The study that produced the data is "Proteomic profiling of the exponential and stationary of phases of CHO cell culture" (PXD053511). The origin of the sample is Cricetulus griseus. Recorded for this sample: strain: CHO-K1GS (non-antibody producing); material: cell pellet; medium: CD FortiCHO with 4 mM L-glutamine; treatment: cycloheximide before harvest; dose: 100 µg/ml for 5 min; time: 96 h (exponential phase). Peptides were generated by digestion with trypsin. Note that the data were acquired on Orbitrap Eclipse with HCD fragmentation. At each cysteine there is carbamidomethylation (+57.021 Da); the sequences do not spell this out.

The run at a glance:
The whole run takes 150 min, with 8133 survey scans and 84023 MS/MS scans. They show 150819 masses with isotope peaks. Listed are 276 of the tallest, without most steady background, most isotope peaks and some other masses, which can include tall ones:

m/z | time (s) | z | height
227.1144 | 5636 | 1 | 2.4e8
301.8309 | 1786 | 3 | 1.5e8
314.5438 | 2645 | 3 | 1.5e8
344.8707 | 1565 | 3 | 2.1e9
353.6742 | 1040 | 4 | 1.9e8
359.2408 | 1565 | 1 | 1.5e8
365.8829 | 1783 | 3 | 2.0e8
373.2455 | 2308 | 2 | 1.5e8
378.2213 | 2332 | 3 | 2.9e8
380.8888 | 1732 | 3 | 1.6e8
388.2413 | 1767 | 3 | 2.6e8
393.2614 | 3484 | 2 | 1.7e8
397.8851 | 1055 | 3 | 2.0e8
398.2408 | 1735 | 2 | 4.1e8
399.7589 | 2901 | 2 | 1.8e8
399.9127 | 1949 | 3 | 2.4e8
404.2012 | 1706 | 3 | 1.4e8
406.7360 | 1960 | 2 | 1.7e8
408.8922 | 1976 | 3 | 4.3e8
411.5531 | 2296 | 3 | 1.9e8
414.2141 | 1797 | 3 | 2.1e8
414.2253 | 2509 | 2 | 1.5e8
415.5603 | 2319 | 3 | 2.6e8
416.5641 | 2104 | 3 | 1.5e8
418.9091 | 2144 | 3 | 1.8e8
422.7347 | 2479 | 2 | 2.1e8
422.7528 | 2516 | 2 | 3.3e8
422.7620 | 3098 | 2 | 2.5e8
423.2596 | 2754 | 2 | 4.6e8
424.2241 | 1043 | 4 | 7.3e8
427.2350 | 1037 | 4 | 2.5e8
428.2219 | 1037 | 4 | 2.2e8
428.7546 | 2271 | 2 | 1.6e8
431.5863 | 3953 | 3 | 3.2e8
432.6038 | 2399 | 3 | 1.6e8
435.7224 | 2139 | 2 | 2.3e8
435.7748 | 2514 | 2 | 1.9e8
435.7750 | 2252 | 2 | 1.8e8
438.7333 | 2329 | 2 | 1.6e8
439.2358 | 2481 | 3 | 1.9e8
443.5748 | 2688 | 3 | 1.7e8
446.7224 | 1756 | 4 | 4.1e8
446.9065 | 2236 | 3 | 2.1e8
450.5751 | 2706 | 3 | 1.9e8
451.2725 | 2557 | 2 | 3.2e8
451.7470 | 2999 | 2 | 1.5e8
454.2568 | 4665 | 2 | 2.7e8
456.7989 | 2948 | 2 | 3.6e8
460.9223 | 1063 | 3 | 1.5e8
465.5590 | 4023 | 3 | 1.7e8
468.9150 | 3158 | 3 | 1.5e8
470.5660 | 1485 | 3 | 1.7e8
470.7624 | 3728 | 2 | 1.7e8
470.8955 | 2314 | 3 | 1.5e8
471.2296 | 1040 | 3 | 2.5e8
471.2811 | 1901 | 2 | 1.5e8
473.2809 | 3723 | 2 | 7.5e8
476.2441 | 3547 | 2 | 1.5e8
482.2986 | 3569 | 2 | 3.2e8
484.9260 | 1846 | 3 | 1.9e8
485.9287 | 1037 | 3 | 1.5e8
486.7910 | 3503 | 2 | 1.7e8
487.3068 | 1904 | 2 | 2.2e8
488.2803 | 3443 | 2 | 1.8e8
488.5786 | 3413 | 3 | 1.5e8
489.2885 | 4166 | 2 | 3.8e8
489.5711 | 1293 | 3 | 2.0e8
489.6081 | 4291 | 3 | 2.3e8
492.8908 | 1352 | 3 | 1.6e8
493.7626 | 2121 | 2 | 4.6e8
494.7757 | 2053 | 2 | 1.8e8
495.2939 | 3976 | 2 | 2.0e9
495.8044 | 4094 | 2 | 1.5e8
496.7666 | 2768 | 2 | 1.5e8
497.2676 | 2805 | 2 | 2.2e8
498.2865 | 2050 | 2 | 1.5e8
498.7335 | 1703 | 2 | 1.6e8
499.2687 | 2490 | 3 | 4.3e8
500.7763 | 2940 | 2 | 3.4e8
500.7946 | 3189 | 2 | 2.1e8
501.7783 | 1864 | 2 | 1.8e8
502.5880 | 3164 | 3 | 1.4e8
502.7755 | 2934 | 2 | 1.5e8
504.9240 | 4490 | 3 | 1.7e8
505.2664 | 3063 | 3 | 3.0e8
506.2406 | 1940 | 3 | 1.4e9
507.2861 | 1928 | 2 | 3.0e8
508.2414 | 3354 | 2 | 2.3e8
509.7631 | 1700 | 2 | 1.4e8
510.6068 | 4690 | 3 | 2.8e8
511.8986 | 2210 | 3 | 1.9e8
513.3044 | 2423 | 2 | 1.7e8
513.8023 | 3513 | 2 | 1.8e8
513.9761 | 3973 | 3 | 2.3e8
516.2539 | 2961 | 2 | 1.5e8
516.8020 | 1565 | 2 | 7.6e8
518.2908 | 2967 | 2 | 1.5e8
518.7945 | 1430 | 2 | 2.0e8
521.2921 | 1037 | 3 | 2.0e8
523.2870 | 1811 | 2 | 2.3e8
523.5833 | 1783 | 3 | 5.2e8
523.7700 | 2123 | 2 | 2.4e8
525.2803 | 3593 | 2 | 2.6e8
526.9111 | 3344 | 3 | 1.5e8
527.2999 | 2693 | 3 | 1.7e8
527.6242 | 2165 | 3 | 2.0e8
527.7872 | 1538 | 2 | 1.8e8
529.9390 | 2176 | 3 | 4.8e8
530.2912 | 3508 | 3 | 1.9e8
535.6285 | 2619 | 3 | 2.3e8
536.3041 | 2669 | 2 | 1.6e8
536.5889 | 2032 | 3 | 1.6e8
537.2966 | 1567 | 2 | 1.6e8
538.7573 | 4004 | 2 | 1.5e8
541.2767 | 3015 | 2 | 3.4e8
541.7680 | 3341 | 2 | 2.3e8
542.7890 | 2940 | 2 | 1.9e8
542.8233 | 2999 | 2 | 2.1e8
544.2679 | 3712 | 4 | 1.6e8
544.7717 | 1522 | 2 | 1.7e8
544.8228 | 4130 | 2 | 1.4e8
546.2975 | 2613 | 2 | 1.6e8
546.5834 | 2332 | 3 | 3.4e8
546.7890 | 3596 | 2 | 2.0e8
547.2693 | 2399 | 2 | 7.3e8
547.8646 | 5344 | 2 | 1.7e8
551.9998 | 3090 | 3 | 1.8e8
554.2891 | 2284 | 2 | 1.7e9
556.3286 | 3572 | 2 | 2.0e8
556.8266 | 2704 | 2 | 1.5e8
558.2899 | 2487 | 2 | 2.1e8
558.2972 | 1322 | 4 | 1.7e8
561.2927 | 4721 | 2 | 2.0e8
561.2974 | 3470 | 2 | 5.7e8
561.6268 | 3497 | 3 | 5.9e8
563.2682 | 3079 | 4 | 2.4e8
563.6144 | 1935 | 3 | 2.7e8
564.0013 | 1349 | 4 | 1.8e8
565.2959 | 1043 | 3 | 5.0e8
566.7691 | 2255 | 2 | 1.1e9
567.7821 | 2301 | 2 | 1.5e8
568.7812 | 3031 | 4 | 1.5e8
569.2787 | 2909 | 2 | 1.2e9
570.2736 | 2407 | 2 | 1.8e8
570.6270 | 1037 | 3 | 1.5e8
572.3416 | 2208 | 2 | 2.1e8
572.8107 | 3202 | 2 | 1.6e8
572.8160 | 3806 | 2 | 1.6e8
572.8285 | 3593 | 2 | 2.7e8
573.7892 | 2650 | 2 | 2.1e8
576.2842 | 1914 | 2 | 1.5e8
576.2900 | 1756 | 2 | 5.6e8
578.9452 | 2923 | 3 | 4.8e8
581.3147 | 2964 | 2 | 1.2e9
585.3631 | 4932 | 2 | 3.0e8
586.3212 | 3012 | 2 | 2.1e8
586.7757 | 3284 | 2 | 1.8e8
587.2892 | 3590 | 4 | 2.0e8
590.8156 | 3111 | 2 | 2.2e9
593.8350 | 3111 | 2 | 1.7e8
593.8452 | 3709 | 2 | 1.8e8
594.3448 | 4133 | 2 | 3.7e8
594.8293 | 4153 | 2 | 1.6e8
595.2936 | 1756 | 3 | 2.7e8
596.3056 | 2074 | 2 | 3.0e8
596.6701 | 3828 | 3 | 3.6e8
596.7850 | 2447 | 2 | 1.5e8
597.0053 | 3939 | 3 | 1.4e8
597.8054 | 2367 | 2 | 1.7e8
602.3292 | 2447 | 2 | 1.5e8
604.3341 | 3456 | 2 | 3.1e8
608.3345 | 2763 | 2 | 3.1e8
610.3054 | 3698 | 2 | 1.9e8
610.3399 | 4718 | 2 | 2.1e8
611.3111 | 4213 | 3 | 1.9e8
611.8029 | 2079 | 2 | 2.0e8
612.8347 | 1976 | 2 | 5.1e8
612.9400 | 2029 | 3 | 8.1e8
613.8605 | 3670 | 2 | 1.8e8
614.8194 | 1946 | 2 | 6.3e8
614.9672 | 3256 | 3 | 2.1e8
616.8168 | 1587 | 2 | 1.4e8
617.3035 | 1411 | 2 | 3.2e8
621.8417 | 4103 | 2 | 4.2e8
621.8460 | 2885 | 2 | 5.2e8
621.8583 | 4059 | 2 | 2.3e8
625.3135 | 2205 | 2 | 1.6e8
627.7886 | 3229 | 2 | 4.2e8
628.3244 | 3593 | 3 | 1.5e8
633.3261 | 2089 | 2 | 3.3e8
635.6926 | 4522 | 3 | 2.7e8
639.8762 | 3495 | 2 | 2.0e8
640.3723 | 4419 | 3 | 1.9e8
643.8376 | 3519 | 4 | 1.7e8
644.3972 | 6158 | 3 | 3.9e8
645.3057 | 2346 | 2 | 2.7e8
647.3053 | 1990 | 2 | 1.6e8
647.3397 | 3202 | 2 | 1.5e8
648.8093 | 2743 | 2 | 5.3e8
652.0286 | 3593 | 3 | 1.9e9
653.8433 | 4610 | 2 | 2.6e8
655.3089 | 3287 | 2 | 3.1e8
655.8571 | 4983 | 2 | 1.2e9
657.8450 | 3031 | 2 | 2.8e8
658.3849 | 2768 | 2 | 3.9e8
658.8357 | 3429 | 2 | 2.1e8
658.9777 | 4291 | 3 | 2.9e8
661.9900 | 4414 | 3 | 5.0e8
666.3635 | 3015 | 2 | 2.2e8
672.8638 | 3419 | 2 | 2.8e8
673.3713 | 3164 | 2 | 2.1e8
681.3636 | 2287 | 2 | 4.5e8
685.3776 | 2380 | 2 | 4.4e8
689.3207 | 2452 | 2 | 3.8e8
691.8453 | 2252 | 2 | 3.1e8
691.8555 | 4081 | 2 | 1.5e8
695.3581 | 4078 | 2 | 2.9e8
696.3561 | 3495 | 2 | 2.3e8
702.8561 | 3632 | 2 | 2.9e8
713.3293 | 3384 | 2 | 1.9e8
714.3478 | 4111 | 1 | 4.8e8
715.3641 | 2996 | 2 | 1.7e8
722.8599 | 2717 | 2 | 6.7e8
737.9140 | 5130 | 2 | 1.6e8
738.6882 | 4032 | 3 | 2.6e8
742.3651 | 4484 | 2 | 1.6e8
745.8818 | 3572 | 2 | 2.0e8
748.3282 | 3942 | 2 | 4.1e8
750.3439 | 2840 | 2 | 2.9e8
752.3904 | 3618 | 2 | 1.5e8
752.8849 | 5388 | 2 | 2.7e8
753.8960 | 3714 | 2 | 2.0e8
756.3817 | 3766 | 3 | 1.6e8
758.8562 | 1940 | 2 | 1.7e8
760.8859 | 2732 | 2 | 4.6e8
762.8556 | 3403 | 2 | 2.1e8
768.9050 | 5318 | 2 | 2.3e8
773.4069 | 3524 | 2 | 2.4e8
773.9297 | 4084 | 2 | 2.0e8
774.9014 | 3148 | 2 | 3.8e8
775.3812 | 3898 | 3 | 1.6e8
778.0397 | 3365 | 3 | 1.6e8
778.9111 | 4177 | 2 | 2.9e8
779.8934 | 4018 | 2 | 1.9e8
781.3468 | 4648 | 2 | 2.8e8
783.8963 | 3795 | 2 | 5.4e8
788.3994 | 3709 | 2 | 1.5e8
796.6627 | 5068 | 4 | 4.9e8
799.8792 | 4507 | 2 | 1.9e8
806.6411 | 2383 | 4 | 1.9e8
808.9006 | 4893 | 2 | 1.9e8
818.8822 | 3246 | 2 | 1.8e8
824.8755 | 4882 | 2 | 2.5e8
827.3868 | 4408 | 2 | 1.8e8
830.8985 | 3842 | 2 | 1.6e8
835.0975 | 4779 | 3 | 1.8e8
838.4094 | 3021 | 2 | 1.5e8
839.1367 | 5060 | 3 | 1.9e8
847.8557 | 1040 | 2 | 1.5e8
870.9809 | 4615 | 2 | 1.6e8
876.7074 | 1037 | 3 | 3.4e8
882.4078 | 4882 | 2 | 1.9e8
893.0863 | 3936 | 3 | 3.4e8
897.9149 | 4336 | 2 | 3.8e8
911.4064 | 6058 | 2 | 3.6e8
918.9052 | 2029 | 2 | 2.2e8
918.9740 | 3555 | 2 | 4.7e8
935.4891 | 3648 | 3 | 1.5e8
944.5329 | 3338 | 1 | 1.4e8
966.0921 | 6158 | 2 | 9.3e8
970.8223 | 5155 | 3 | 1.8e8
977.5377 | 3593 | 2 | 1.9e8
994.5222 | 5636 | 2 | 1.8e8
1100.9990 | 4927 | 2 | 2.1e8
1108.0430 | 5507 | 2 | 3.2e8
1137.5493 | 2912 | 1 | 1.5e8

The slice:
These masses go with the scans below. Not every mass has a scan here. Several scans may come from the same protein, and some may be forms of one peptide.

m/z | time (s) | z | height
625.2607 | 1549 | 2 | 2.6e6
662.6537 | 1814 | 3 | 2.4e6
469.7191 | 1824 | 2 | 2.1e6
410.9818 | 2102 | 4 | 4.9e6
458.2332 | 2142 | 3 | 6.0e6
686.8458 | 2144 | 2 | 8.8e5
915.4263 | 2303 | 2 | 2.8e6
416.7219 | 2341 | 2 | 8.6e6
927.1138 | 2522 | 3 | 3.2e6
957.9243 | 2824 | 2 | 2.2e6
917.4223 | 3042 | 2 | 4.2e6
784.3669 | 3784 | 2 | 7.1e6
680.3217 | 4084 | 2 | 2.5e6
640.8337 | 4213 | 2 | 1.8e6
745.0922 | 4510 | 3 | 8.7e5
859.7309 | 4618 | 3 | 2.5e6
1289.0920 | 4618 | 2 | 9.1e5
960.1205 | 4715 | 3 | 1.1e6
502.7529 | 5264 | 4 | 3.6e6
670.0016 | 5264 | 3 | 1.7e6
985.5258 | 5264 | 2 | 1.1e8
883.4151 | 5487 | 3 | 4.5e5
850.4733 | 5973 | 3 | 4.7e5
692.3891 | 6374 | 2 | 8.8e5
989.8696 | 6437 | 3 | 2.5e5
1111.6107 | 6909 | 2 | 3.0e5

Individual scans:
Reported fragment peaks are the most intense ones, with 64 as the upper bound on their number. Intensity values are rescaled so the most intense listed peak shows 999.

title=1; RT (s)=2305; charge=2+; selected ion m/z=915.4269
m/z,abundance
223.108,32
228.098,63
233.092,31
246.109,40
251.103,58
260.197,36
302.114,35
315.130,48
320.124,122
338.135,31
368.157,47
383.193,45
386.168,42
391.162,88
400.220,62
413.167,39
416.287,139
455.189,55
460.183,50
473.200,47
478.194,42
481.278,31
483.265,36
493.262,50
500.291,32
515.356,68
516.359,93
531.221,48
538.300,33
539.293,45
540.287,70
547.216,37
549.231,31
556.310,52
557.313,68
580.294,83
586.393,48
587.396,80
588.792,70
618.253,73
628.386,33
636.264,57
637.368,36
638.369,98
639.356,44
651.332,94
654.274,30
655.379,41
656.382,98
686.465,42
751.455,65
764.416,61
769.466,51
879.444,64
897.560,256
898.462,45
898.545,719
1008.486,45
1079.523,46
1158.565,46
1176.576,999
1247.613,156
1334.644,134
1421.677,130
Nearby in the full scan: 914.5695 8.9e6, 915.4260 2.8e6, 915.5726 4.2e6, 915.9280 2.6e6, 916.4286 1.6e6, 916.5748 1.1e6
Proposed sequence: YSSASSAPAEDIASSTSAK [99%]
Source protein: RIKEN cDNA A430005L14 gene (CUNH1orf174, A0A8C2LMB0)
Identified fragments:
mz,ion
223.11,a2
228.10,internal-SSA-H2O
233.09,b2-H2O
246.11,internal-SSA
251.10,b2
320.12,b3-H2O
338.14,b3
391.16,b4-H2O
413.17,internal-PAED
478.19,b5-H2O
493.26,y5
580.29,y6
588.79,y12++
636.26,b7-H2O
651.33,y7
654.27,b7
764.42,y8
879.44,y9
1008.49,y10
1079.52,y11
1158.57,y12-H2O
1176.58,y12
1247.61,y13
1334.64,y14
1421.68,y15

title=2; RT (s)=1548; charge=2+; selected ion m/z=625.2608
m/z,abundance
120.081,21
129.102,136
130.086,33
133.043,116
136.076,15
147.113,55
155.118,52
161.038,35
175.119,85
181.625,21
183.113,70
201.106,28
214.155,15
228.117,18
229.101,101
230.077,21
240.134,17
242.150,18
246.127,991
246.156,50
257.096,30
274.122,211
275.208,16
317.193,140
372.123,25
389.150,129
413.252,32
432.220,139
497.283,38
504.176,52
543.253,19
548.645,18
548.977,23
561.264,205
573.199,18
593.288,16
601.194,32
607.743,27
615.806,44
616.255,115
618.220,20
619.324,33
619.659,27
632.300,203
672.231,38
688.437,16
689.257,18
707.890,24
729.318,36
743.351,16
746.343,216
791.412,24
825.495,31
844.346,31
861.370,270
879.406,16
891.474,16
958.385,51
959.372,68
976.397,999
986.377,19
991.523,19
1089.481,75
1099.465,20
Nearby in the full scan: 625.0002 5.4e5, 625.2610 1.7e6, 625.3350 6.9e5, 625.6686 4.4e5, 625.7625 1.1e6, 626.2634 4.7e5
Proposed sequence: CLDDNAEDAAR [99%]
Source protein: Cytochrome c oxidase assembly factor 6 homolog (LOC100761903, G3GWZ0)
Identified fragments:
mz,ion
133.04,a1
175.12,y1
230.08,internal-DN
246.13,a2
246.16,y2
274.12,b2
317.19,y3
389.15,b3
432.22,y4
504.18,b4
543.25,y5-H2O
561.26,y5
601.19,b5-NH3
616.26,parent-H2O++
618.22,b5
632.30,y6
672.23,b6-NH3
689.26,b6
729.32,y7-NH3
746.34,y7
844.35,y8-NH3
861.37,y8
958.39,y9-H2O
959.37,y9-NH3
976.40,y9
1089.48,y10

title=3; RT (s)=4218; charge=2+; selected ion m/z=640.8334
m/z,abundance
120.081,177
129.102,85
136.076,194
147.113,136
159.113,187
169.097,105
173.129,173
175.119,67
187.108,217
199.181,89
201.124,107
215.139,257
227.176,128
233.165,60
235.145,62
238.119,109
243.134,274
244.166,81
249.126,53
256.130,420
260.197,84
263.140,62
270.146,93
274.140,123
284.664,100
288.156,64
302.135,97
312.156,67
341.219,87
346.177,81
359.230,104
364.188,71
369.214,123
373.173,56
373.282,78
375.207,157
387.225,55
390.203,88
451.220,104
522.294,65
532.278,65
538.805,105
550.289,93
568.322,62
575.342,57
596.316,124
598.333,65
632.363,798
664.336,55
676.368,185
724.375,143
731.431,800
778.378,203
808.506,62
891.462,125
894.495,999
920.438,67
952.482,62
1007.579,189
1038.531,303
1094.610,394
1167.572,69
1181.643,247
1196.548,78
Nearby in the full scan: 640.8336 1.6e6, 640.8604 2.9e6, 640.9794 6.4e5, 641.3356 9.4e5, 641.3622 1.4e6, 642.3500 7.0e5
Proposed sequence: IEFLNEASVMK [99%]
Source protein: Tyrosine-protein kinase receptor (Igf1r, A0A8C2N2R2)
Identified fragments:
mz,ion
120.08,F immonium
129.10,y1-H2O
147.11,y1
215.14,a2
243.13,b2
390.20,b3
664.34,y6
778.38,y7
891.46,y8
1038.53,y9
1167.57,y10
Likely interfering peptide: VSSLYVGSDLLK (2+, m/z 640.86): b2 187.11, y2 260.20, b3 274.14, y3 373.28, b4 387.23, b5 550.29, y5 575.34, y6 632.36, y7 731.43, y8 894.50, y9 1007.58, y10 1094.61, y11 1181.64

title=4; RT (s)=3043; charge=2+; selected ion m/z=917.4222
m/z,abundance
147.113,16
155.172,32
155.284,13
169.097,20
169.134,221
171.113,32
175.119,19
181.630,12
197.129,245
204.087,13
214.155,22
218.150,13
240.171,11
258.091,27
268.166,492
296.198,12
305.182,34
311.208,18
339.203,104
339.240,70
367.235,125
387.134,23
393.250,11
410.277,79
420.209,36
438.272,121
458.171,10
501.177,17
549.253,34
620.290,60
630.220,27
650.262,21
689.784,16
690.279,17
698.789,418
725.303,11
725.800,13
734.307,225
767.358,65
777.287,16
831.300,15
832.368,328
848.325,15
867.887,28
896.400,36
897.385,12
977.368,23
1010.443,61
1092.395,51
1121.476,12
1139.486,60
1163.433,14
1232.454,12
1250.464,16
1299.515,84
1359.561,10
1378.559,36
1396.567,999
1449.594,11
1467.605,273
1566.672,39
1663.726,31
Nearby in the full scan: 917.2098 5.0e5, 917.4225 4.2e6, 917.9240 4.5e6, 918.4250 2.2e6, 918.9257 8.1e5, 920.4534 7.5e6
Proposed sequence: VAPVAPCENEFAEDSAK [99%]
Source protein: RIKEN cDNA A430005L14 gene (CUNH1orf174, A0A8C2LMB0)
Identified fragments:
mz,ion
147.11,y1
169.10,internal-AP
169.13,internal-PV-CO
171.11,b2
197.13,internal-PV
218.15,y2
240.17,a3
258.09,internal-PC
268.17,b3
305.18,y3
339.20,internal-APVA
339.24,a4
367.24,b4
387.13,internal-PCE
410.28,a5
420.21,y4
438.27,b5
458.17,internal-APCE
501.18,internal-PCEN
549.25,y5
620.29,y6
630.22,internal-PCENE
650.26,y11++
689.78,y12-H2O++
690.28,y12-NH3++
698.79,y12++
725.30,y13-H2O++
725.80,y13-NH3++
734.31,y13++
767.36,y7
777.29,internal-PCENEF
832.37,y15++
867.89,y16++
896.40,y8
1010.44,y9
1121.48,y10-H2O
1139.49,y10
1299.52,y11
1378.56,y12-H2O
1396.57,y12
1449.59,y13-H2O
1467.61,y13
1566.67,y14
1663.73,y15

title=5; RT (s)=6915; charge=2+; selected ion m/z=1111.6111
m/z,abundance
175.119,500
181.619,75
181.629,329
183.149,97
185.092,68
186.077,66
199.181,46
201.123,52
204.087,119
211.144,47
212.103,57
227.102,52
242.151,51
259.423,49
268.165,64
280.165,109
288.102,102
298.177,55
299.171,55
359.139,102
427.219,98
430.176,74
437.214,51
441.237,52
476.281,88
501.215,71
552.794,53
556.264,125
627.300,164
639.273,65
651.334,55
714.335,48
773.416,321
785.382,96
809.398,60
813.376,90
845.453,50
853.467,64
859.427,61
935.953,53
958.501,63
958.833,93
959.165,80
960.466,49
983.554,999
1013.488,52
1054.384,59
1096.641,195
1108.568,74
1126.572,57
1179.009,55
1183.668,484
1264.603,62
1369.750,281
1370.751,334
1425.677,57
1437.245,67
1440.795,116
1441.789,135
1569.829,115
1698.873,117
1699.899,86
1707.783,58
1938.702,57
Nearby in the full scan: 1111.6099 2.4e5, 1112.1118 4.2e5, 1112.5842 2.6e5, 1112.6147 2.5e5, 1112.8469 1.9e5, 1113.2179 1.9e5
Proposed sequence: LLPSIEEAWSLPIPAELTSR [99%]
Source protein: [histone H3]-trimethyl-L-lysine(27) demethylase (Kdm6a, A0A9J7GLV5)
Identified fragments:
mz,ion
175.12,y1
183.15,internal-LP-CO
185.09,internal-PS
199.18,a2
201.12,internal-SI
211.14,internal-LP
280.17,internal-LPS-H2O
298.18,internal-LPS
427.22,internal-PSIE
476.28,y4
556.26,internal-PSIEE
627.30,internal-PSIEEA
773.42,y7
853.47,b8
983.55,y9
1096.64,y10
1108.57,b10-H2O
1126.57,b10
1183.67,y11
1369.75,y12
1370.75,y12 isotope
1440.80,y13
1441.79,y13 isotope
1569.83,y14
1698.87,y15

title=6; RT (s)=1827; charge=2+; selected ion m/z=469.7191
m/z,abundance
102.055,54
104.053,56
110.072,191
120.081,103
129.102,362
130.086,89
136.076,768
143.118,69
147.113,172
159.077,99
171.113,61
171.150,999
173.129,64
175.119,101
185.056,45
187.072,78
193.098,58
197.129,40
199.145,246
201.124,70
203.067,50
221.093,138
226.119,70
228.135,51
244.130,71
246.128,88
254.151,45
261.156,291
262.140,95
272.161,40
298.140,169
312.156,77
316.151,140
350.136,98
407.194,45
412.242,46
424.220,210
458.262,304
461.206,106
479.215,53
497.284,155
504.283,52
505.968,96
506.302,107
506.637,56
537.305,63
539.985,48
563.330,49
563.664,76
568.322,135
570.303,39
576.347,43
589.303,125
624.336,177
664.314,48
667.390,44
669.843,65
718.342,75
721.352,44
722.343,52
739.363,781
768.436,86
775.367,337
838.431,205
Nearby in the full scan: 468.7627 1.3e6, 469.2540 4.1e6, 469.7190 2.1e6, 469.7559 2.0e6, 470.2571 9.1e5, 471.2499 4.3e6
Proposed sequence: YGEMPVDK [99%]
Source protein: Scaffold protein ILK (ilk, C0SSX9)
Identified fragments:
mz,ion
102.06,E immonium
104.05,M immonium
129.10,y1-H2O
130.09,y1-NH3
136.08,Y immonium
147.11,y1
193.10,a2
221.09,b2
244.13,y2-H2O
262.14,y2
312.16,internal-PVD
350.14,b3
458.26,y4
461.21,parent-NH3++
589.30,y5
718.34,y6
775.37,y7
Likely interfering peptide: VVDSLYNK (2+, m/z 469.25): b2 199.15, y2 261.16, y3 424.22, y4 537.31, y5 624.34, y6 739.36, y7 838.43

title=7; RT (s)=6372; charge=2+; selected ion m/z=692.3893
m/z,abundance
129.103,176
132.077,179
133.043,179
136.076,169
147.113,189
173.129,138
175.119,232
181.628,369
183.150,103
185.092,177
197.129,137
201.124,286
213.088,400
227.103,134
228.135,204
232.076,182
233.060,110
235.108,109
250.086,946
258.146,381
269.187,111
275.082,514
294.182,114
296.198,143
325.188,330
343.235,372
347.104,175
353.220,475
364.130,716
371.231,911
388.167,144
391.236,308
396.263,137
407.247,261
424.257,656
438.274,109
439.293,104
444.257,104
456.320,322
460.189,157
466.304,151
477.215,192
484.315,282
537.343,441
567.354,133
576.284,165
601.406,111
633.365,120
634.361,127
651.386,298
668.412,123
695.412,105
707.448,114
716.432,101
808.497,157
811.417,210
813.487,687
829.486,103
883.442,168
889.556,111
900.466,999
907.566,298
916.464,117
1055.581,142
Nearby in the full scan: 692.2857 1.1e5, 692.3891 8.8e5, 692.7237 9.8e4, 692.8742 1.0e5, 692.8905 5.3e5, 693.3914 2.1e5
Proposed sequence: ISLGLPVGAVINCA [99%]
Source protein: Large ribosomal subunit protein uL14 (H671_7g18546, A0A061I021)
Identified fragments:
mz,ion
133.04,C(cam) immonium
173.13,a2
201.12,b2
228.14,internal-VGA
232.08,y2-H2O
250.09,y2
258.15,internal-SLG
296.20,b3-H2O
325.19,internal-PVGA
343.24,a4
347.10,y3-NH3
353.22,b4-H2O
364.13,y3
371.23,b4
388.17,internal-INC
424.26,internal-PVGAV
456.32,a5
460.19,y4-NH3
466.30,b5-H2O
477.22,y4
484.32,b5
537.34,internal-PVGAVI
576.28,y5
808.50,b9
883.44,y9-NH3
889.56,b10-H2O
900.47,y9
907.57,b10

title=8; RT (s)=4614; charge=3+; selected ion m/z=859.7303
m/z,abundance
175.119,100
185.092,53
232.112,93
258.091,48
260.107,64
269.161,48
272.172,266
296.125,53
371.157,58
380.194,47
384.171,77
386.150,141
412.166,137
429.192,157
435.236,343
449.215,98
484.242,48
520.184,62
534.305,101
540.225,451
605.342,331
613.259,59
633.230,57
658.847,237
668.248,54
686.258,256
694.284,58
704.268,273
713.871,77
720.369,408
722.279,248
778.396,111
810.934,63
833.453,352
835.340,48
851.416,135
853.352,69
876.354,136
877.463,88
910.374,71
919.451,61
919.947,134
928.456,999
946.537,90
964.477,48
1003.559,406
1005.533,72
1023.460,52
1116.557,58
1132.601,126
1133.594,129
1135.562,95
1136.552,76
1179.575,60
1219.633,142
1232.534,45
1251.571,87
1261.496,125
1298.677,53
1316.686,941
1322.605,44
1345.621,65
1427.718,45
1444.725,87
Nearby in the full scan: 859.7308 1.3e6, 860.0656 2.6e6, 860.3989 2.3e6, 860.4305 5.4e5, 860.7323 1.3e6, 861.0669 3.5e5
Proposed sequence: TTCSSGGAPGPCQPSEGLLDAVYPR [99%]
Source protein: CKLF-like MARVEL transmembrane domain containing 7 (Cmtm7, A0A8C2MDV4)
Identified fragments:
mz,ion
175.12,y1
185.09,b2-H2O
258.09,internal-PC
272.17,y2
371.16,internal-PSEG
386.15,internal-PCQ
412.17,internal-PGPC
435.24,y3
484.24,internal-PSEGL
534.31,y4
540.23,internal-PGPCQ
605.34,y5
633.23,b7-H2O
658.85,y12++
694.28,a8
704.27,b8-H2O
713.87,y13-H2O++
720.37,y6
722.28,b8
833.45,y7
851.42,y15++
876.35,b10
919.45,y17-H2O++
919.95,y17-NH3++
928.46,y17++
946.54,y8
1003.56,y9
1132.60,y10
1219.63,y11
1261.50,b13
1298.68,y12-H2O
1316.69,y12
1427.72,y13-NH3

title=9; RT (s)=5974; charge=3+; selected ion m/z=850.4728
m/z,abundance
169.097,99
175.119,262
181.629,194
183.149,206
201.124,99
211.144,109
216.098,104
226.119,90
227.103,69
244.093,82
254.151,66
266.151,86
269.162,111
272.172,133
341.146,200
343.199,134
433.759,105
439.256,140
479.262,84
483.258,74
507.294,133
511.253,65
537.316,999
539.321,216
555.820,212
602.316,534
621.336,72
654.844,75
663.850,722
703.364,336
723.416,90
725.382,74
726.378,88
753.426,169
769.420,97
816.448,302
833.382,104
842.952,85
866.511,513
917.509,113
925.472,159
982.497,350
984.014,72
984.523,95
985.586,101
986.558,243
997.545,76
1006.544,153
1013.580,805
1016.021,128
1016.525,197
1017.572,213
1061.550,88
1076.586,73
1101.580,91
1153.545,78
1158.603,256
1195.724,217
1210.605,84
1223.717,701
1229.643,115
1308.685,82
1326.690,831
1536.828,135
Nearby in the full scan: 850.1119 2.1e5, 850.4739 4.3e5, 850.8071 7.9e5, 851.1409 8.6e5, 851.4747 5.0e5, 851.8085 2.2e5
Proposed sequence: ERPISLGIFPLPAGDGLLTPETQK [98%]
Source protein: Protein transport protein Sec61 subunit gamma (H671_7g18192, A0A061I3M5)
Identified fragments:
mz,ion
169.10,internal-PA
183.15,internal-PI-CO
201.12,internal-IS
211.14,internal-PI
226.12,internal-PAG
227.10,internal-PE
244.09,internal-AGD
341.15,internal-PAGD
433.76,b8++
479.26,b4-NH3
507.29,b9++
511.25,internal-PAGDGL
555.82,b10++
602.32,y5
654.84,y13-H2O++
663.85,y13++
703.36,y6
753.43,b7
816.45,y7
866.51,b8
985.59,a9
986.56,y9
1013.58,b9
1101.58,y10
1158.60,y11
1195.72,a11
1223.72,b11
1229.64,y12
1308.69,y13-H2O
1326.69,y13
1536.83,y15

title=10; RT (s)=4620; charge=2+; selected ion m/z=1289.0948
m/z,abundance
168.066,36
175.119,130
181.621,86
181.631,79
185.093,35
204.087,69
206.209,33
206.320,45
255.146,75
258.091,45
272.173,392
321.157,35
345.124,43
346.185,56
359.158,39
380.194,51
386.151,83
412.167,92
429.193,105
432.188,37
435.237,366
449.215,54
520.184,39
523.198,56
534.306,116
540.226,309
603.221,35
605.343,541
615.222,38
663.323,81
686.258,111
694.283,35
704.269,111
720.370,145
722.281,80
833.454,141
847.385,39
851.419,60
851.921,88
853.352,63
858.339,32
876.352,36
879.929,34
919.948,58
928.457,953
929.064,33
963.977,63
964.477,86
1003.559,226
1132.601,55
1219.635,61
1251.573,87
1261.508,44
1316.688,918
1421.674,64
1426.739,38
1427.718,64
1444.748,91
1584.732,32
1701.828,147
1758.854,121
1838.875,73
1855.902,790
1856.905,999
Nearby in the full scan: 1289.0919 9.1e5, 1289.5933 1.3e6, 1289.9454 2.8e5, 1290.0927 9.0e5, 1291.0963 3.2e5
Same neutral mass as scan 8, at another charge and at about the same time. Recurring here: that scan's y6, y7, y9, y10, y11, y12, y15++ and y17++.
Proposed sequence: TTCSSGGAPGPCQPSEGLLDAVYPR [99%]
Source protein: CKLF-like MARVEL transmembrane domain containing 7 (Cmtm7, A0A8C2MDV4)
Identified fragments:
mz,ion
175.12,y1
185.09,b2-H2O
255.15,y2-NH3
258.09,internal-PC
272.17,y2
345.12,b3-H2O
386.15,internal-PCQ
412.17,internal-PGPC
435.24,y3
534.31,y4
540.23,internal-PGPCQ
605.34,y5
694.28,a8
704.27,b8-H2O
720.37,y6
722.28,b8
833.45,y7
851.42,y15++
851.92,y15++ isotope
858.34,b10-H2O
876.35,b10
879.93,y16++
919.95,y17-NH3++
928.46,y17++
963.98,y18++
964.48,y18++ isotope
1003.56,y9
1132.60,y10
1219.64,y11
1261.51,b13
1316.69,y12
1426.74,y13-H2O
1427.72,y13-NH3
1444.75,y13
1701.83,y15
1758.85,y16
1838.88,y17-NH3
1855.90,y17
1856.91,y17 isotope

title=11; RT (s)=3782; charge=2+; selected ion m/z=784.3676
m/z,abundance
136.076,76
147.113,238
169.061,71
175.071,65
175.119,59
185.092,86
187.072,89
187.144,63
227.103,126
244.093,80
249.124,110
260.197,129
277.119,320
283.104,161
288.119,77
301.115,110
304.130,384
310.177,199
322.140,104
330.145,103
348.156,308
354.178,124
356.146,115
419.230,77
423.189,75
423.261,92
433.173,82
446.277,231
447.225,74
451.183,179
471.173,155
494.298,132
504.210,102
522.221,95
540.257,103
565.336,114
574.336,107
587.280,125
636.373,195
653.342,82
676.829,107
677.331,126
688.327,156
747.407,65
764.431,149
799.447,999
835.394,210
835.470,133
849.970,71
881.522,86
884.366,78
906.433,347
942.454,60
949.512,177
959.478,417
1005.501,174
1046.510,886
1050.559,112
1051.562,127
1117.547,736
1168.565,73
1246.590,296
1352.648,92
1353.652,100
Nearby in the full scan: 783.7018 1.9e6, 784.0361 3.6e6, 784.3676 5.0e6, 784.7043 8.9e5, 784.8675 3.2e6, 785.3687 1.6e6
Proposed sequence: SSFEASCPQQWIK [99%]
Source protein: Cytochrome c oxidase assembly factor 6 homolog (LOC100761903, G3GWZ0)
Identified fragments:
mz,ion
147.11,y1
175.07,b2
249.12,internal-FE-CO
260.20,y2
277.12,internal-FE
288.12,internal-EAS
304.13,b3-H2O
322.14,b3
330.15,internal-FEA-H2O
348.16,internal-FEA
354.18,internal-PQQ
423.19,a4
433.17,b4-H2O
446.28,y3
451.18,b4
504.21,b5-H2O
522.22,b5
540.26,internal-PQQW
574.34,y4
653.34,internal-PQQWI
688.33,y11-H2O++
799.45,y6
942.45,y7-NH3
959.48,y7
1046.51,y8
1117.55,y9
1246.59,y10
Likely interfering peptide: ITPSYVAFTPEGER (2+, m/z 783.90): y1 175.12, y5 587.28, y7 835.39, y8 906.43, y9 1005.50, y10 1168.57, y12 1352.65

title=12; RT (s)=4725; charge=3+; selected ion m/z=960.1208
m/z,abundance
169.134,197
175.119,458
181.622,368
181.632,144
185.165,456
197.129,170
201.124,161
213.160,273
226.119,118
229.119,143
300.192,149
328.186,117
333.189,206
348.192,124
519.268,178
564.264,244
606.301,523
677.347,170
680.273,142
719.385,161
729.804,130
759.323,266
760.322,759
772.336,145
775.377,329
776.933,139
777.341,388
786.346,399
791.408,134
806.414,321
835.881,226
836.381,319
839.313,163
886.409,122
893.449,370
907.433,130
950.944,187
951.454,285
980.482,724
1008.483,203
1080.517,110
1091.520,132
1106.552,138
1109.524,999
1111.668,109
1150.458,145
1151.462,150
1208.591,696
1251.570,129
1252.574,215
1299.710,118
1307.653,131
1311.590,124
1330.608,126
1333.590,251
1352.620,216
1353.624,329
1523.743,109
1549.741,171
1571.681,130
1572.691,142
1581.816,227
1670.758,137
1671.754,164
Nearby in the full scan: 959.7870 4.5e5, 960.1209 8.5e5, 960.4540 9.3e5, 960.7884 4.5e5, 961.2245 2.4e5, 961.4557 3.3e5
Proposed sequence: VLSGQDSEDHSSLSEVVESSSLSWGTR [99%]
Source protein: Vesicle transport protein (Sft2d2, A0A8C2MEB7)
Identified fragments:
mz,ion
175.12,y1
185.17,a2
213.16,b2
229.12,internal-EV
300.19,b3
328.19,internal-EVV
333.19,y3
519.27,y4
606.30,y5
719.39,y6
777.34,b15-H2O++
786.35,b15++
806.41,y7
835.88,b16++
836.38,b16++ isotope
893.45,y8
980.48,y9
1091.52,y10-H2O
1109.52,y10
1208.59,y11
1252.57,y23-H2O++
1307.65,y12
1333.59,y25++
1352.62,b26++
1523.74,y14
1571.68,b15
1572.69,b15 isotope
1670.76,b16
1671.75,b16 isotope
Likely interfering peptide: ISVFATYSSGEGEPVTGDATTELSQDSK (3+, m/z 959.45): b2 201.12, y5 564.26, y6 677.35, y8 907.43, y9 1008.48, y12 1251.57

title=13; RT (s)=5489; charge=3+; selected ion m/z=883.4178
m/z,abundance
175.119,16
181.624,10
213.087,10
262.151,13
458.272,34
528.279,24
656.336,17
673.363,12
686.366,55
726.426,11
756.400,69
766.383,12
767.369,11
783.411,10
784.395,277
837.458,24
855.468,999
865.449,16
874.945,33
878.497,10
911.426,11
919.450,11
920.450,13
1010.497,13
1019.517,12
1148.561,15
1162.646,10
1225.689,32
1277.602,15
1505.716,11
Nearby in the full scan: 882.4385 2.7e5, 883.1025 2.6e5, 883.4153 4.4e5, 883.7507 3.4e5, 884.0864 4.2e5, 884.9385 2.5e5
Proposed sequence: APVLQMDSSVFLDDDSNQPMPVSR [60%]
Source protein: RIKEN cDNA A430005L14 gene (CUNH1orf174, A0A8C2LMB0), if the peptide is right
Identified fragments:
mz,ion
175.12,y1
262.15,y2
458.27,y4
686.37,y6
911.43,b9-H2O
1010.50,b10-H2O

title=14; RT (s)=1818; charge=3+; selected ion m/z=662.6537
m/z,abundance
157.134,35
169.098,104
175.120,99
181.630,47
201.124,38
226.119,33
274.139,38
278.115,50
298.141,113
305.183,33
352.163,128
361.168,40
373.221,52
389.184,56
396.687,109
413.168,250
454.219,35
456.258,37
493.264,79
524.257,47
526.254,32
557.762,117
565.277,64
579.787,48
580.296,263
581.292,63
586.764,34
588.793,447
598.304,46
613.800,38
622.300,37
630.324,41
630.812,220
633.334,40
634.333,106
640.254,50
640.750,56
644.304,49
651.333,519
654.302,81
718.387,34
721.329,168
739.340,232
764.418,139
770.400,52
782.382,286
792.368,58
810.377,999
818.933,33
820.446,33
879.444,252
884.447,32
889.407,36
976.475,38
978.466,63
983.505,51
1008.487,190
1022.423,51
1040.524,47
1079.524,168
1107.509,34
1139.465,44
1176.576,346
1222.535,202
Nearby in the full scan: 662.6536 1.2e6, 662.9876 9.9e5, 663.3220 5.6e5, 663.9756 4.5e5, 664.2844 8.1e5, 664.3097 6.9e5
Against scan 1, the neutral mass is about 156.10 Da heavier. Recurring here: that scan's y6, y7, y8, y9, y10, y11, y12 and y12++. Shifted by that mass: that scan's b7 to 810.38 (b8 here).
Proposed sequence: RYSSASSAPAEDIASSTSAK [99%]
Source protein: RIKEN cDNA A430005L14 gene (CUNH1orf174, A0A8C2LMB0)
Identified fragments:
mz,ion
169.10,internal-AP
201.12,y2-NH3
274.14,b5-H2O++
298.14,internal-PAE
305.18,y3
361.17,b7-H2O++
396.69,b8-H2O++
413.17,internal-PAED
454.22,b9++
493.26,y5
526.25,internal-PAEDI
565.28,b5
579.79,y12-H2O++
580.30,y6
588.79,y12++
651.33,y7
721.33,b7-H2O
739.34,b7
764.42,y8
782.38,a8
792.37,b8-H2O
810.38,b8
879.44,y9
978.47,b10
1008.49,y10
1079.52,y11
1107.51,b11
1176.58,y12
1222.54,b12

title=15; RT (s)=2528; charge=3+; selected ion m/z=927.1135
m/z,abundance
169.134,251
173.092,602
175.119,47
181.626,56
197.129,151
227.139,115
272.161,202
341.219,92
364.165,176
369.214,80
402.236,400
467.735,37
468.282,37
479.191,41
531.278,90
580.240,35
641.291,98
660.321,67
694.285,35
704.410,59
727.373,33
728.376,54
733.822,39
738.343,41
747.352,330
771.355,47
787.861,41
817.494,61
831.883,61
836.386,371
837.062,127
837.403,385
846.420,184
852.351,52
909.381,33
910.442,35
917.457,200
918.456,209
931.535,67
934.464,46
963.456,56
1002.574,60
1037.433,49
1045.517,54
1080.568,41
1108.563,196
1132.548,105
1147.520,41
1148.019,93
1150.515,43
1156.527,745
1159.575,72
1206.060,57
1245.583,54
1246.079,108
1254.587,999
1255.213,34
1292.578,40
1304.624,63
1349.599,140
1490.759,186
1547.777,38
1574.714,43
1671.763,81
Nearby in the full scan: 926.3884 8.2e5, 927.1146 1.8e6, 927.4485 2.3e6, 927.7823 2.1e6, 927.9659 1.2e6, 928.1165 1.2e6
Proposed sequence: TAVPVPEREEPPQGCSQAVSEEPSAK [99%]
Source protein: RIKEN cDNA A430005L14 gene (CUNH1orf174, A0A8C2LMB0)
Identified fragments:
mz,ion
169.13,internal-VP-CO
173.09,b2
197.13,internal-VP
272.16,b3
341.22,a4
369.21,b4
402.24,y4
468.28,b5
531.28,y5
641.29,internal-PEREE
660.32,y6
738.34,internal-PEREEP
747.35,y7
787.86,y15++
836.39,y16++
846.42,y8
917.46,y9
918.46,y9 isotope
1045.52,y10
1080.57,a10
1108.56,b10
1132.55,y11
1147.52,y21-H2O++
1148.02,y21-NH3++
1156.53,y21++
1206.06,y22++
1245.58,y23-H2O++
1246.08,y23-NH3++
1254.59,y23++
1292.58,y12
1349.60,y13
1574.71,y15
1671.76,y16

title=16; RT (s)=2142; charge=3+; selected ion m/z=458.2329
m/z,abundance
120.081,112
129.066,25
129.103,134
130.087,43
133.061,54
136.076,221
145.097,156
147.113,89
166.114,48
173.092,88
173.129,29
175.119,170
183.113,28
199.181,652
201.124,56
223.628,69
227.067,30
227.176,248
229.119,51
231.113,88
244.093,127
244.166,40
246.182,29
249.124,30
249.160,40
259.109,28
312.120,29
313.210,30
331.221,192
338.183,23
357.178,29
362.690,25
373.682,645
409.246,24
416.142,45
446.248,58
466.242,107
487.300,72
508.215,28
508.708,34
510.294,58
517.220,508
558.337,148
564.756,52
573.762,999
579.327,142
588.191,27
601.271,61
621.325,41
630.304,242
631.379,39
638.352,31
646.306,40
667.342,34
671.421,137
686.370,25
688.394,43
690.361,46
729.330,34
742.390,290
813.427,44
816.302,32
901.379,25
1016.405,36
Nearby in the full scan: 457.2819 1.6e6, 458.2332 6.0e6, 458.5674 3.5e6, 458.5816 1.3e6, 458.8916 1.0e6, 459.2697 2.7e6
Proposed sequence: LLIDGDGAGDDRR [99%]
Source protein: THO complex 7 (Thoc7, A0A8C2M5G5)
Identified fragments:
mz,ion
129.07,internal-GA
166.11,y2++
175.12,y1
199.18,a2
201.12,internal-ID-CO
223.63,y3++
227.18,b2
229.12,internal-ID
313.21,y2-H2O
331.22,y2
373.68,y7++
446.25,y3
508.22,y10-H2O++
508.71,y10-NH3++
517.22,y10++
564.76,y11-H2O++
573.76,y11++
601.27,y5-NH3
630.30,y12++
729.33,y7-NH3
901.38,y9-NH3
1016.41,y10-NH3
Likely interfering peptide: DQLAAQIR (2+, m/z 457.76): b2 244.09, b3 357.18, y4 487.30, y5 558.34, y6 671.42

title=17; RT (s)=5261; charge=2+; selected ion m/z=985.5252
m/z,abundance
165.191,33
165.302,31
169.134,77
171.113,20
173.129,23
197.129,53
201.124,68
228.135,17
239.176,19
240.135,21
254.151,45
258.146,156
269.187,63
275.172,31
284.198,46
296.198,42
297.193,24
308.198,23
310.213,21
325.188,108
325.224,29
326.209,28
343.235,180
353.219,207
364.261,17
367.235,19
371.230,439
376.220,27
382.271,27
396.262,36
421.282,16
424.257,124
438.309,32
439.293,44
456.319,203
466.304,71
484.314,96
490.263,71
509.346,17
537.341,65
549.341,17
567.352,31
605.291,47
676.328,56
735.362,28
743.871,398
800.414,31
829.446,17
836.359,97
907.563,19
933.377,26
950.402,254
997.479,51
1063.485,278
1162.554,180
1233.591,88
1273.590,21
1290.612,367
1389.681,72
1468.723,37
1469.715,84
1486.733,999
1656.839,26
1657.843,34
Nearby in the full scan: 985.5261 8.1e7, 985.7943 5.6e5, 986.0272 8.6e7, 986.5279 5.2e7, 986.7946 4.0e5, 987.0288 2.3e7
Against scan 7, this peptide measures about 586.27 Da heavier. Recurring here: scan 7's b2, b4, b5 and b10. Shifted by that mass: that scan's y2 to 836.36 (y8 here), y3 to 950.40 (y9 here), y4 to 1063.49 (y10 here), y5 to 1162.55 (y11 here), y9 to 1486.73 (y15 here).
Proposed sequence: ISLGLPVGAVINCADNTGAK [99%]
Source protein: Large ribosomal subunit protein uL14 (H671_7g18546, A0A061I021)
Identified fragments:
mz,ion
169.13,internal-PV-CO
171.11,internal-LG
173.13,a2
197.13,internal-PV
201.12,b2
228.14,internal-IN
254.15,internal-PVG
258.15,y3-NH3
275.17,y3
284.20,internal-LGL
296.20,b3-H2O
310.21,internal-LPV
325.19,internal-PVGA
343.24,a4
353.22,b4-H2O
367.24,internal-GLPV
371.23,b4
376.22,y4
424.26,internal-PVGAV
456.32,a5
466.30,b5-H2O
484.31,b5
490.26,y5
537.34,internal-PVGAVI
605.29,y6
676.33,y7
735.36,y15-NH3++
743.87,y15++
800.41,y16++
836.36,y8
907.56,b10
933.38,y9-NH3
950.40,y9
1063.49,y10
1162.55,y11
1233.59,y12
1273.59,y13-NH3
1290.61,y13
1389.68,y14
1468.72,y15-H2O
1469.72,y15-NH3
1486.73,y15
1656.84,y17
1657.84,y17 isotope

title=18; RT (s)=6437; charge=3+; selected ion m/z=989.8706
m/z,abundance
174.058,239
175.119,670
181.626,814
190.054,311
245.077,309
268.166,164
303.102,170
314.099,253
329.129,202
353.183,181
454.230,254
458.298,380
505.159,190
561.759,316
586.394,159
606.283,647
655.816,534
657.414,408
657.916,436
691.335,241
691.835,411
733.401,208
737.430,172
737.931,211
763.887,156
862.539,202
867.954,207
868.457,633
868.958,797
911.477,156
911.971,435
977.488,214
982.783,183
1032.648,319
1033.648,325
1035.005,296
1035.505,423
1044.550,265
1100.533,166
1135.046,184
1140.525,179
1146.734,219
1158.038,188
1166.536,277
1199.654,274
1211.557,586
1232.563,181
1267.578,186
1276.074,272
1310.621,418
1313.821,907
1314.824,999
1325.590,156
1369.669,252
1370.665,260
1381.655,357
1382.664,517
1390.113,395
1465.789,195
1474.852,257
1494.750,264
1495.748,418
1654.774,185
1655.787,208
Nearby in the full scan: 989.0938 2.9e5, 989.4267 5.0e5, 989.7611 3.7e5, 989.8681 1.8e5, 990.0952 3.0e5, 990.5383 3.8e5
Proposed sequence: [Acetyl]-SGATIVHDTSEAVALCPALGLYLKPITK [90%]
Source protein: LOW QUALITY PROTEIN: A-kinase anchor protein 17A-like (LOC113838541, A0A9J7GQX7)
Identified fragments:
mz,ion
329.13,internal-CPA
454.23,b5-H2O
458.30,y4
561.76,b11-H2O++
586.39,y5
606.28,b12++
655.82,b13++
657.41,y12++
657.92,y12++ isotope
691.34,b14++
737.43,y13++
737.93,y13++ isotope
862.54,y7
1032.65,y9
1033.65,y9 isotope
1140.53,b11
1211.56,b12
1310.62,b13
1313.82,y12
1314.82,y12 isotope
1381.66,b14
1382.66,b14 isotope
1494.75,b15
1495.75,b15 isotope
1654.77,b16
1655.79,b16 isotope

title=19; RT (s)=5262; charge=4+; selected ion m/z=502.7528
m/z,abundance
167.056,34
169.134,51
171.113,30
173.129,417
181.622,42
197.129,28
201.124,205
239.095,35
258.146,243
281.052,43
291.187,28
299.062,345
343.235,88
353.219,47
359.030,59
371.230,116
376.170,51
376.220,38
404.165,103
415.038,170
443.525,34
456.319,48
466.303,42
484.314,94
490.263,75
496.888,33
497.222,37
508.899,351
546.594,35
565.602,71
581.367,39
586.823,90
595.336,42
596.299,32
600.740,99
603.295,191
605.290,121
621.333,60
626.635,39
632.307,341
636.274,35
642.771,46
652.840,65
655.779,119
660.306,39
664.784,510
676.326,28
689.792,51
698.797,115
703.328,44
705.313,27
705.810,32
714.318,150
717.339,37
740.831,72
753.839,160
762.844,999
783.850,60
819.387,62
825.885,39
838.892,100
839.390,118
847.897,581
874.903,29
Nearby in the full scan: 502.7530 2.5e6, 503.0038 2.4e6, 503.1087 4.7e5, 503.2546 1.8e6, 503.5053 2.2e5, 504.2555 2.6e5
Proposed sequence: unassigned

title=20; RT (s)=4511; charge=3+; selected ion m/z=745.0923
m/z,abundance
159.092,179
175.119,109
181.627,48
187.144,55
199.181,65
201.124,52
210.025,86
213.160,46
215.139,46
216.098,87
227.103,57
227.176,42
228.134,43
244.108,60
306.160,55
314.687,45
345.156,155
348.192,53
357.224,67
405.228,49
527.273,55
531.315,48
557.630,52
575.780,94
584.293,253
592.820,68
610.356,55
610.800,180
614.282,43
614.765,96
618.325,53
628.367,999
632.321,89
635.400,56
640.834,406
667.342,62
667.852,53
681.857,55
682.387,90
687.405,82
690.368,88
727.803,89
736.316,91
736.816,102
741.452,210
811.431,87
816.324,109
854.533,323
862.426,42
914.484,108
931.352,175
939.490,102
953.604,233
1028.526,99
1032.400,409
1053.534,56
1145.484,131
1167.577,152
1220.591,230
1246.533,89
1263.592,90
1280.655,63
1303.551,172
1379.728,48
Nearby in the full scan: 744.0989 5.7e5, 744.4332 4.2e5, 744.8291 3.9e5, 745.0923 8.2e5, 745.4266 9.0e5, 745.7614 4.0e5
Proposed sequence: SLRPEVEQNNLVLIPPSLSK [99%]
Source protein: Tyrosine-protein kinase receptor (Igf1r, A0A8C2N2R2)
Identified fragments:
mz,ion
199.18,internal-LI-CO
201.12,b2
213.16,internal-LV
227.10,internal-PE
227.18,internal-LI
228.13,internal-NL
314.69,y6++
357.22,b3
527.27,b9++
531.32,y5
575.78,b10-NH3++
584.29,b10++
610.36,y6-H2O
628.37,y6
632.32,b11-NH3++
640.83,b11++
681.86,b12-NH3++
682.39,b6
690.37,b12++
741.45,y7
811.43,b7
854.53,y8
939.49,b8
953.60,y9
1053.53,b9
1167.58,b10
1280.66,b11
1379.73,b12

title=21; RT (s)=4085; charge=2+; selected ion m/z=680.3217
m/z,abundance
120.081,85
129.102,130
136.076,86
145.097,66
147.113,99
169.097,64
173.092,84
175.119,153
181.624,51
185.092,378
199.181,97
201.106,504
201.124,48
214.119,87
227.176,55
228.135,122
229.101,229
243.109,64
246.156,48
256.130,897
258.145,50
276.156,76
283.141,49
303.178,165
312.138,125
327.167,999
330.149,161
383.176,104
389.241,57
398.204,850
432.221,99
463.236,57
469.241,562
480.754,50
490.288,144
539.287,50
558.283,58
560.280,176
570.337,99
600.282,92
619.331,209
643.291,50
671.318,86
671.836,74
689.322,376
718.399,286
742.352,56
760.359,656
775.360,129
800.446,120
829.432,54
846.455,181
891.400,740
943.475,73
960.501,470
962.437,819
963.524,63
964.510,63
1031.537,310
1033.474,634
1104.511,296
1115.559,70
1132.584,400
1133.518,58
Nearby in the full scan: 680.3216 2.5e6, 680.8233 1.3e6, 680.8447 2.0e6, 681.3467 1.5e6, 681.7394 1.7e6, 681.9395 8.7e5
Proposed sequence: [Acetyl]-AAAAAAMAEQEGAR [99%]
Source protein: Golgi to ER traffic protein 4 (Get4, A0A8C2M4F2)
Identified fragments:
mz,ion
175.12,y1
185.09,b2
214.12,internal-AAA
228.14,a3
246.16,y2
256.13,b3
303.18,y3
327.17,b4
398.20,b5
432.22,y4
469.24,b6
560.28,y5
600.28,b7
671.32,b8
689.32,y6
742.35,y7-H2O
760.36,y7
891.40,y8
962.44,y9
1033.47,y10
1104.51,y11

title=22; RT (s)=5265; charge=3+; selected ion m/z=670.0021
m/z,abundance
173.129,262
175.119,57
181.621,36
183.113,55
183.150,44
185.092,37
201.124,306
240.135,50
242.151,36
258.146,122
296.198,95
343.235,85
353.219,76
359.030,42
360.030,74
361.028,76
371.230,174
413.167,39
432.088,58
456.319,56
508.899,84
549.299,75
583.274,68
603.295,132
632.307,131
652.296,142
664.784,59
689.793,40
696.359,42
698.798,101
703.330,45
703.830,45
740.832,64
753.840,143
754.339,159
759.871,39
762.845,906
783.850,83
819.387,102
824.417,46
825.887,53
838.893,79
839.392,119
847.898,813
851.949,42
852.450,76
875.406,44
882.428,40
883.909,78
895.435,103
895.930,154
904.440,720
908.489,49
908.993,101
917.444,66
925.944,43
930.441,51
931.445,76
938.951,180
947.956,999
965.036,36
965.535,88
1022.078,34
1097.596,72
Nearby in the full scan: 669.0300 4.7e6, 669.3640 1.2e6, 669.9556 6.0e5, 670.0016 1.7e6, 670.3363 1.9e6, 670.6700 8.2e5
Proposed sequence: ISLGLPVGAVINCADNTGAK with a calcium ion in place of two protons (+37.947 Da) (unlocalised) [40%]
Source protein: Large ribosomal subunit protein uL14 (H671_7g18546, A0A061I021), if the peptide is right
Identified fragments:
mz,ion
173.13,a2
183.11,b2-H2O
201.12,b2
258.15,y3-NH3
296.20,b3-H2O
343.24,a4
353.22,b4-H2O
371.23,b4
603.30,y18+++
632.31,y19+++
664.78,y13++
753.84,y15-H2O++
754.34,y15-NH3++
762.85,y15++
819.39,y16++
838.89,y17-H2O++
839.39,y17-NH3++
847.90,y17++
895.44,y18-H2O++
895.93,y18-NH3++
904.44,y18++
938.95,y19-H2O++
947.96,y19++

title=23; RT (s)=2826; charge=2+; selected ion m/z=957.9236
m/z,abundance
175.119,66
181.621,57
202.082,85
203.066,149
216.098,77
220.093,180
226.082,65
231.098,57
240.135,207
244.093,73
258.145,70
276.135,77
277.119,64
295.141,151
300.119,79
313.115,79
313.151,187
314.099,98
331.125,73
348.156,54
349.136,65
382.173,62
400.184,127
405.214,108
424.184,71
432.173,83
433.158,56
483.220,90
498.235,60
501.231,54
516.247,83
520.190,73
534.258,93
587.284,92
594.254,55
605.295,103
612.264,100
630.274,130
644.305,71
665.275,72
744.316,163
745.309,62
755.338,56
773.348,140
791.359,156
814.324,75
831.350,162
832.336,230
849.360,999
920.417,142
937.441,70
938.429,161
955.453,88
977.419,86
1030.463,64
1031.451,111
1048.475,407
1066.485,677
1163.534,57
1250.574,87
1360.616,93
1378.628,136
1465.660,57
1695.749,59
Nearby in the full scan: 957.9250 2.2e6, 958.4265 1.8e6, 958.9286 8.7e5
Proposed sequence: EKFEAGEFQPSQSTENS [99%]
Source protein: Cytochrome c oxidase assembly factor 6 homolog (LOC100761903, G3GWZ0)
Identified fragments:
mz,ion
202.08,y2-H2O
203.07,y2-NH3
216.10,internal-SQ
220.09,y2
226.08,internal-EN-H2O
231.10,internal-TE
240.14,b2-H2O
244.09,internal-EN
258.15,b2
276.14,internal-FQ
277.12,internal-FE
295.14,internal-QPS-H2O
313.15,internal-QPS
331.13,y3-H2O
348.16,internal-FEA
349.14,y3
400.18,internal-PSQS
405.21,b3
432.17,y4-H2O
433.16,y4-NH3
501.23,internal-PSQST
516.25,b4-H2O
520.19,y5-NH3
534.26,b4
587.28,b5-H2O
605.30,b5
630.27,internal-PSQSTE
644.31,b6-H2O
665.28,y6
773.35,b7-H2O
791.36,b7
831.35,y8-H2O
832.34,y8-NH3
849.36,y8
920.42,b8-H2O
938.43,b8
977.42,y9
1048.48,b9-H2O
1066.49,b9
1163.53,b10
1250.57,b11
1360.62,b12-H2O
1378.63,b12
1465.66,b13
1695.75,b15

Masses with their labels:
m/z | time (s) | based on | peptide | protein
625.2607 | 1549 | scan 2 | CLDDNAEDAAR | Cytochrome c oxidase assembly factor 6 homolog (G3GWZ0)
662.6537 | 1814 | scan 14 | RYSSASSAPAEDIASSTSAK | CUNH1orf174
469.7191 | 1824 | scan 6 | YGEMPVDK | ilk
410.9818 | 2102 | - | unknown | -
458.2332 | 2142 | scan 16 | LLIDGDGAGDDRR | Thoc7
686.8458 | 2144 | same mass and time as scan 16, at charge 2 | LLIDGDGAGDDRR | Thoc7
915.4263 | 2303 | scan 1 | YSSASSAPAEDIASSTSAK | CUNH1orf174
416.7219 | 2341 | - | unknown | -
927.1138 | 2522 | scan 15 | TAVPVPEREEPPQGCSQAVSEEPSAK | CUNH1orf174
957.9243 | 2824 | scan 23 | EKFEAGEFQPSQSTENS | Cytochrome c oxidase assembly factor 6 homolog (G3GWZ0)
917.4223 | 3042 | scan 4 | VAPVAPCENEFAEDSAK | CUNH1orf174
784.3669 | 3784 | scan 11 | SSFEASCPQQWIK | Cytochrome c oxidase assembly factor 6 homolog (G3GWZ0)
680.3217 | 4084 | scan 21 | [Acetyl]-AAAAAAMAEQEGAR | Get4
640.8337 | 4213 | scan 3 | IEFLNEASVMK | Igf1r
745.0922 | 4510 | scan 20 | SLRPEVEQNNLVLIPPSLSK | Igf1r
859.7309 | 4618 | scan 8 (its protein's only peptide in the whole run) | TTCSSGGAPGPCQPSEGLLDAVYPR | Cmtm7 (rests on one peptide)
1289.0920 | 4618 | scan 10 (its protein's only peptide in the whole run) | TTCSSGGAPGPCQPSEGLLDAVYPR | Cmtm7 (rests on one peptide)
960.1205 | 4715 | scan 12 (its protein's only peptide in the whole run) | VLSGQDSEDHSSLSEVVESSSLSWGTR | Sft2d2 (rests on one peptide)
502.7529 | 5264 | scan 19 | unknown | -
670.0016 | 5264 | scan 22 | ISLGLPVGAVINCADNTGAK, carrying a calcium ion in place of two protons (+37.947 Da) at an undetermined site (only a guess) | Large ribosomal subunit protein uL14 (A0A061I021), if the peptide is right
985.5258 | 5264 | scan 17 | ISLGLPVGAVINCADNTGAK | Large ribosomal subunit protein uL14 (A0A061I021)
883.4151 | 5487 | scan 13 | APVLQMDSSVFLDDDSNQPMPVSR (uncertain) | CUNH1orf174, if the peptide is right
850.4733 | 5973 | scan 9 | ERPISLGIFPLPAGDGLLTPETQK | Protein transport protein Sec61 subunit gamma (A0A061I3M5)
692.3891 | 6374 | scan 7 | ISLGLPVGAVINCA | Large ribosomal subunit protein uL14 (A0A061I021)
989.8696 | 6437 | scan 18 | [Acetyl]-SGATIVHDTSEAVALCPALGLYLKPITK | LOW QUALITY PROTEIN: A-kinase anchor protein 17A-like (A0A9J7GQX7)
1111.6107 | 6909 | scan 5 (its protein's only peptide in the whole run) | LLPSIEEAWSLPIPAELTSR | Kdm6a (rests on one peptide)

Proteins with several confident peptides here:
- Scans 1, 4, 14 and 15: 4 peptides of RIKEN cDNA A430005L14 gene (CUNH1orf174, A0A8C2LMB0). These scans cover residues 20-39 and 85-127 of its 232 residues. Scan 13 may belong here too.
- Scans 2, 11 and 23: 3 peptides of Cytochrome c oxidase assembly factor 6 homolog (LOC100761903, G3GWZ0). These scans cover residues 22-32, 38-50 and 63-79 of its 79 residues.
- Scans 3 and 20: 2 peptides of Tyrosine-protein kinase receptor (Igf1r, A0A8C2N2R2). These scans cover residues 1046-1056 and 1094-1113 of its 1371 residues.
- Scans 7 and 17: 2 peptides of Large ribosomal subunit protein uL14 (H671_7g18546, A0A061I021). These scans cover residues 174-193 of its 298 residues. Scan 22 may belong here too.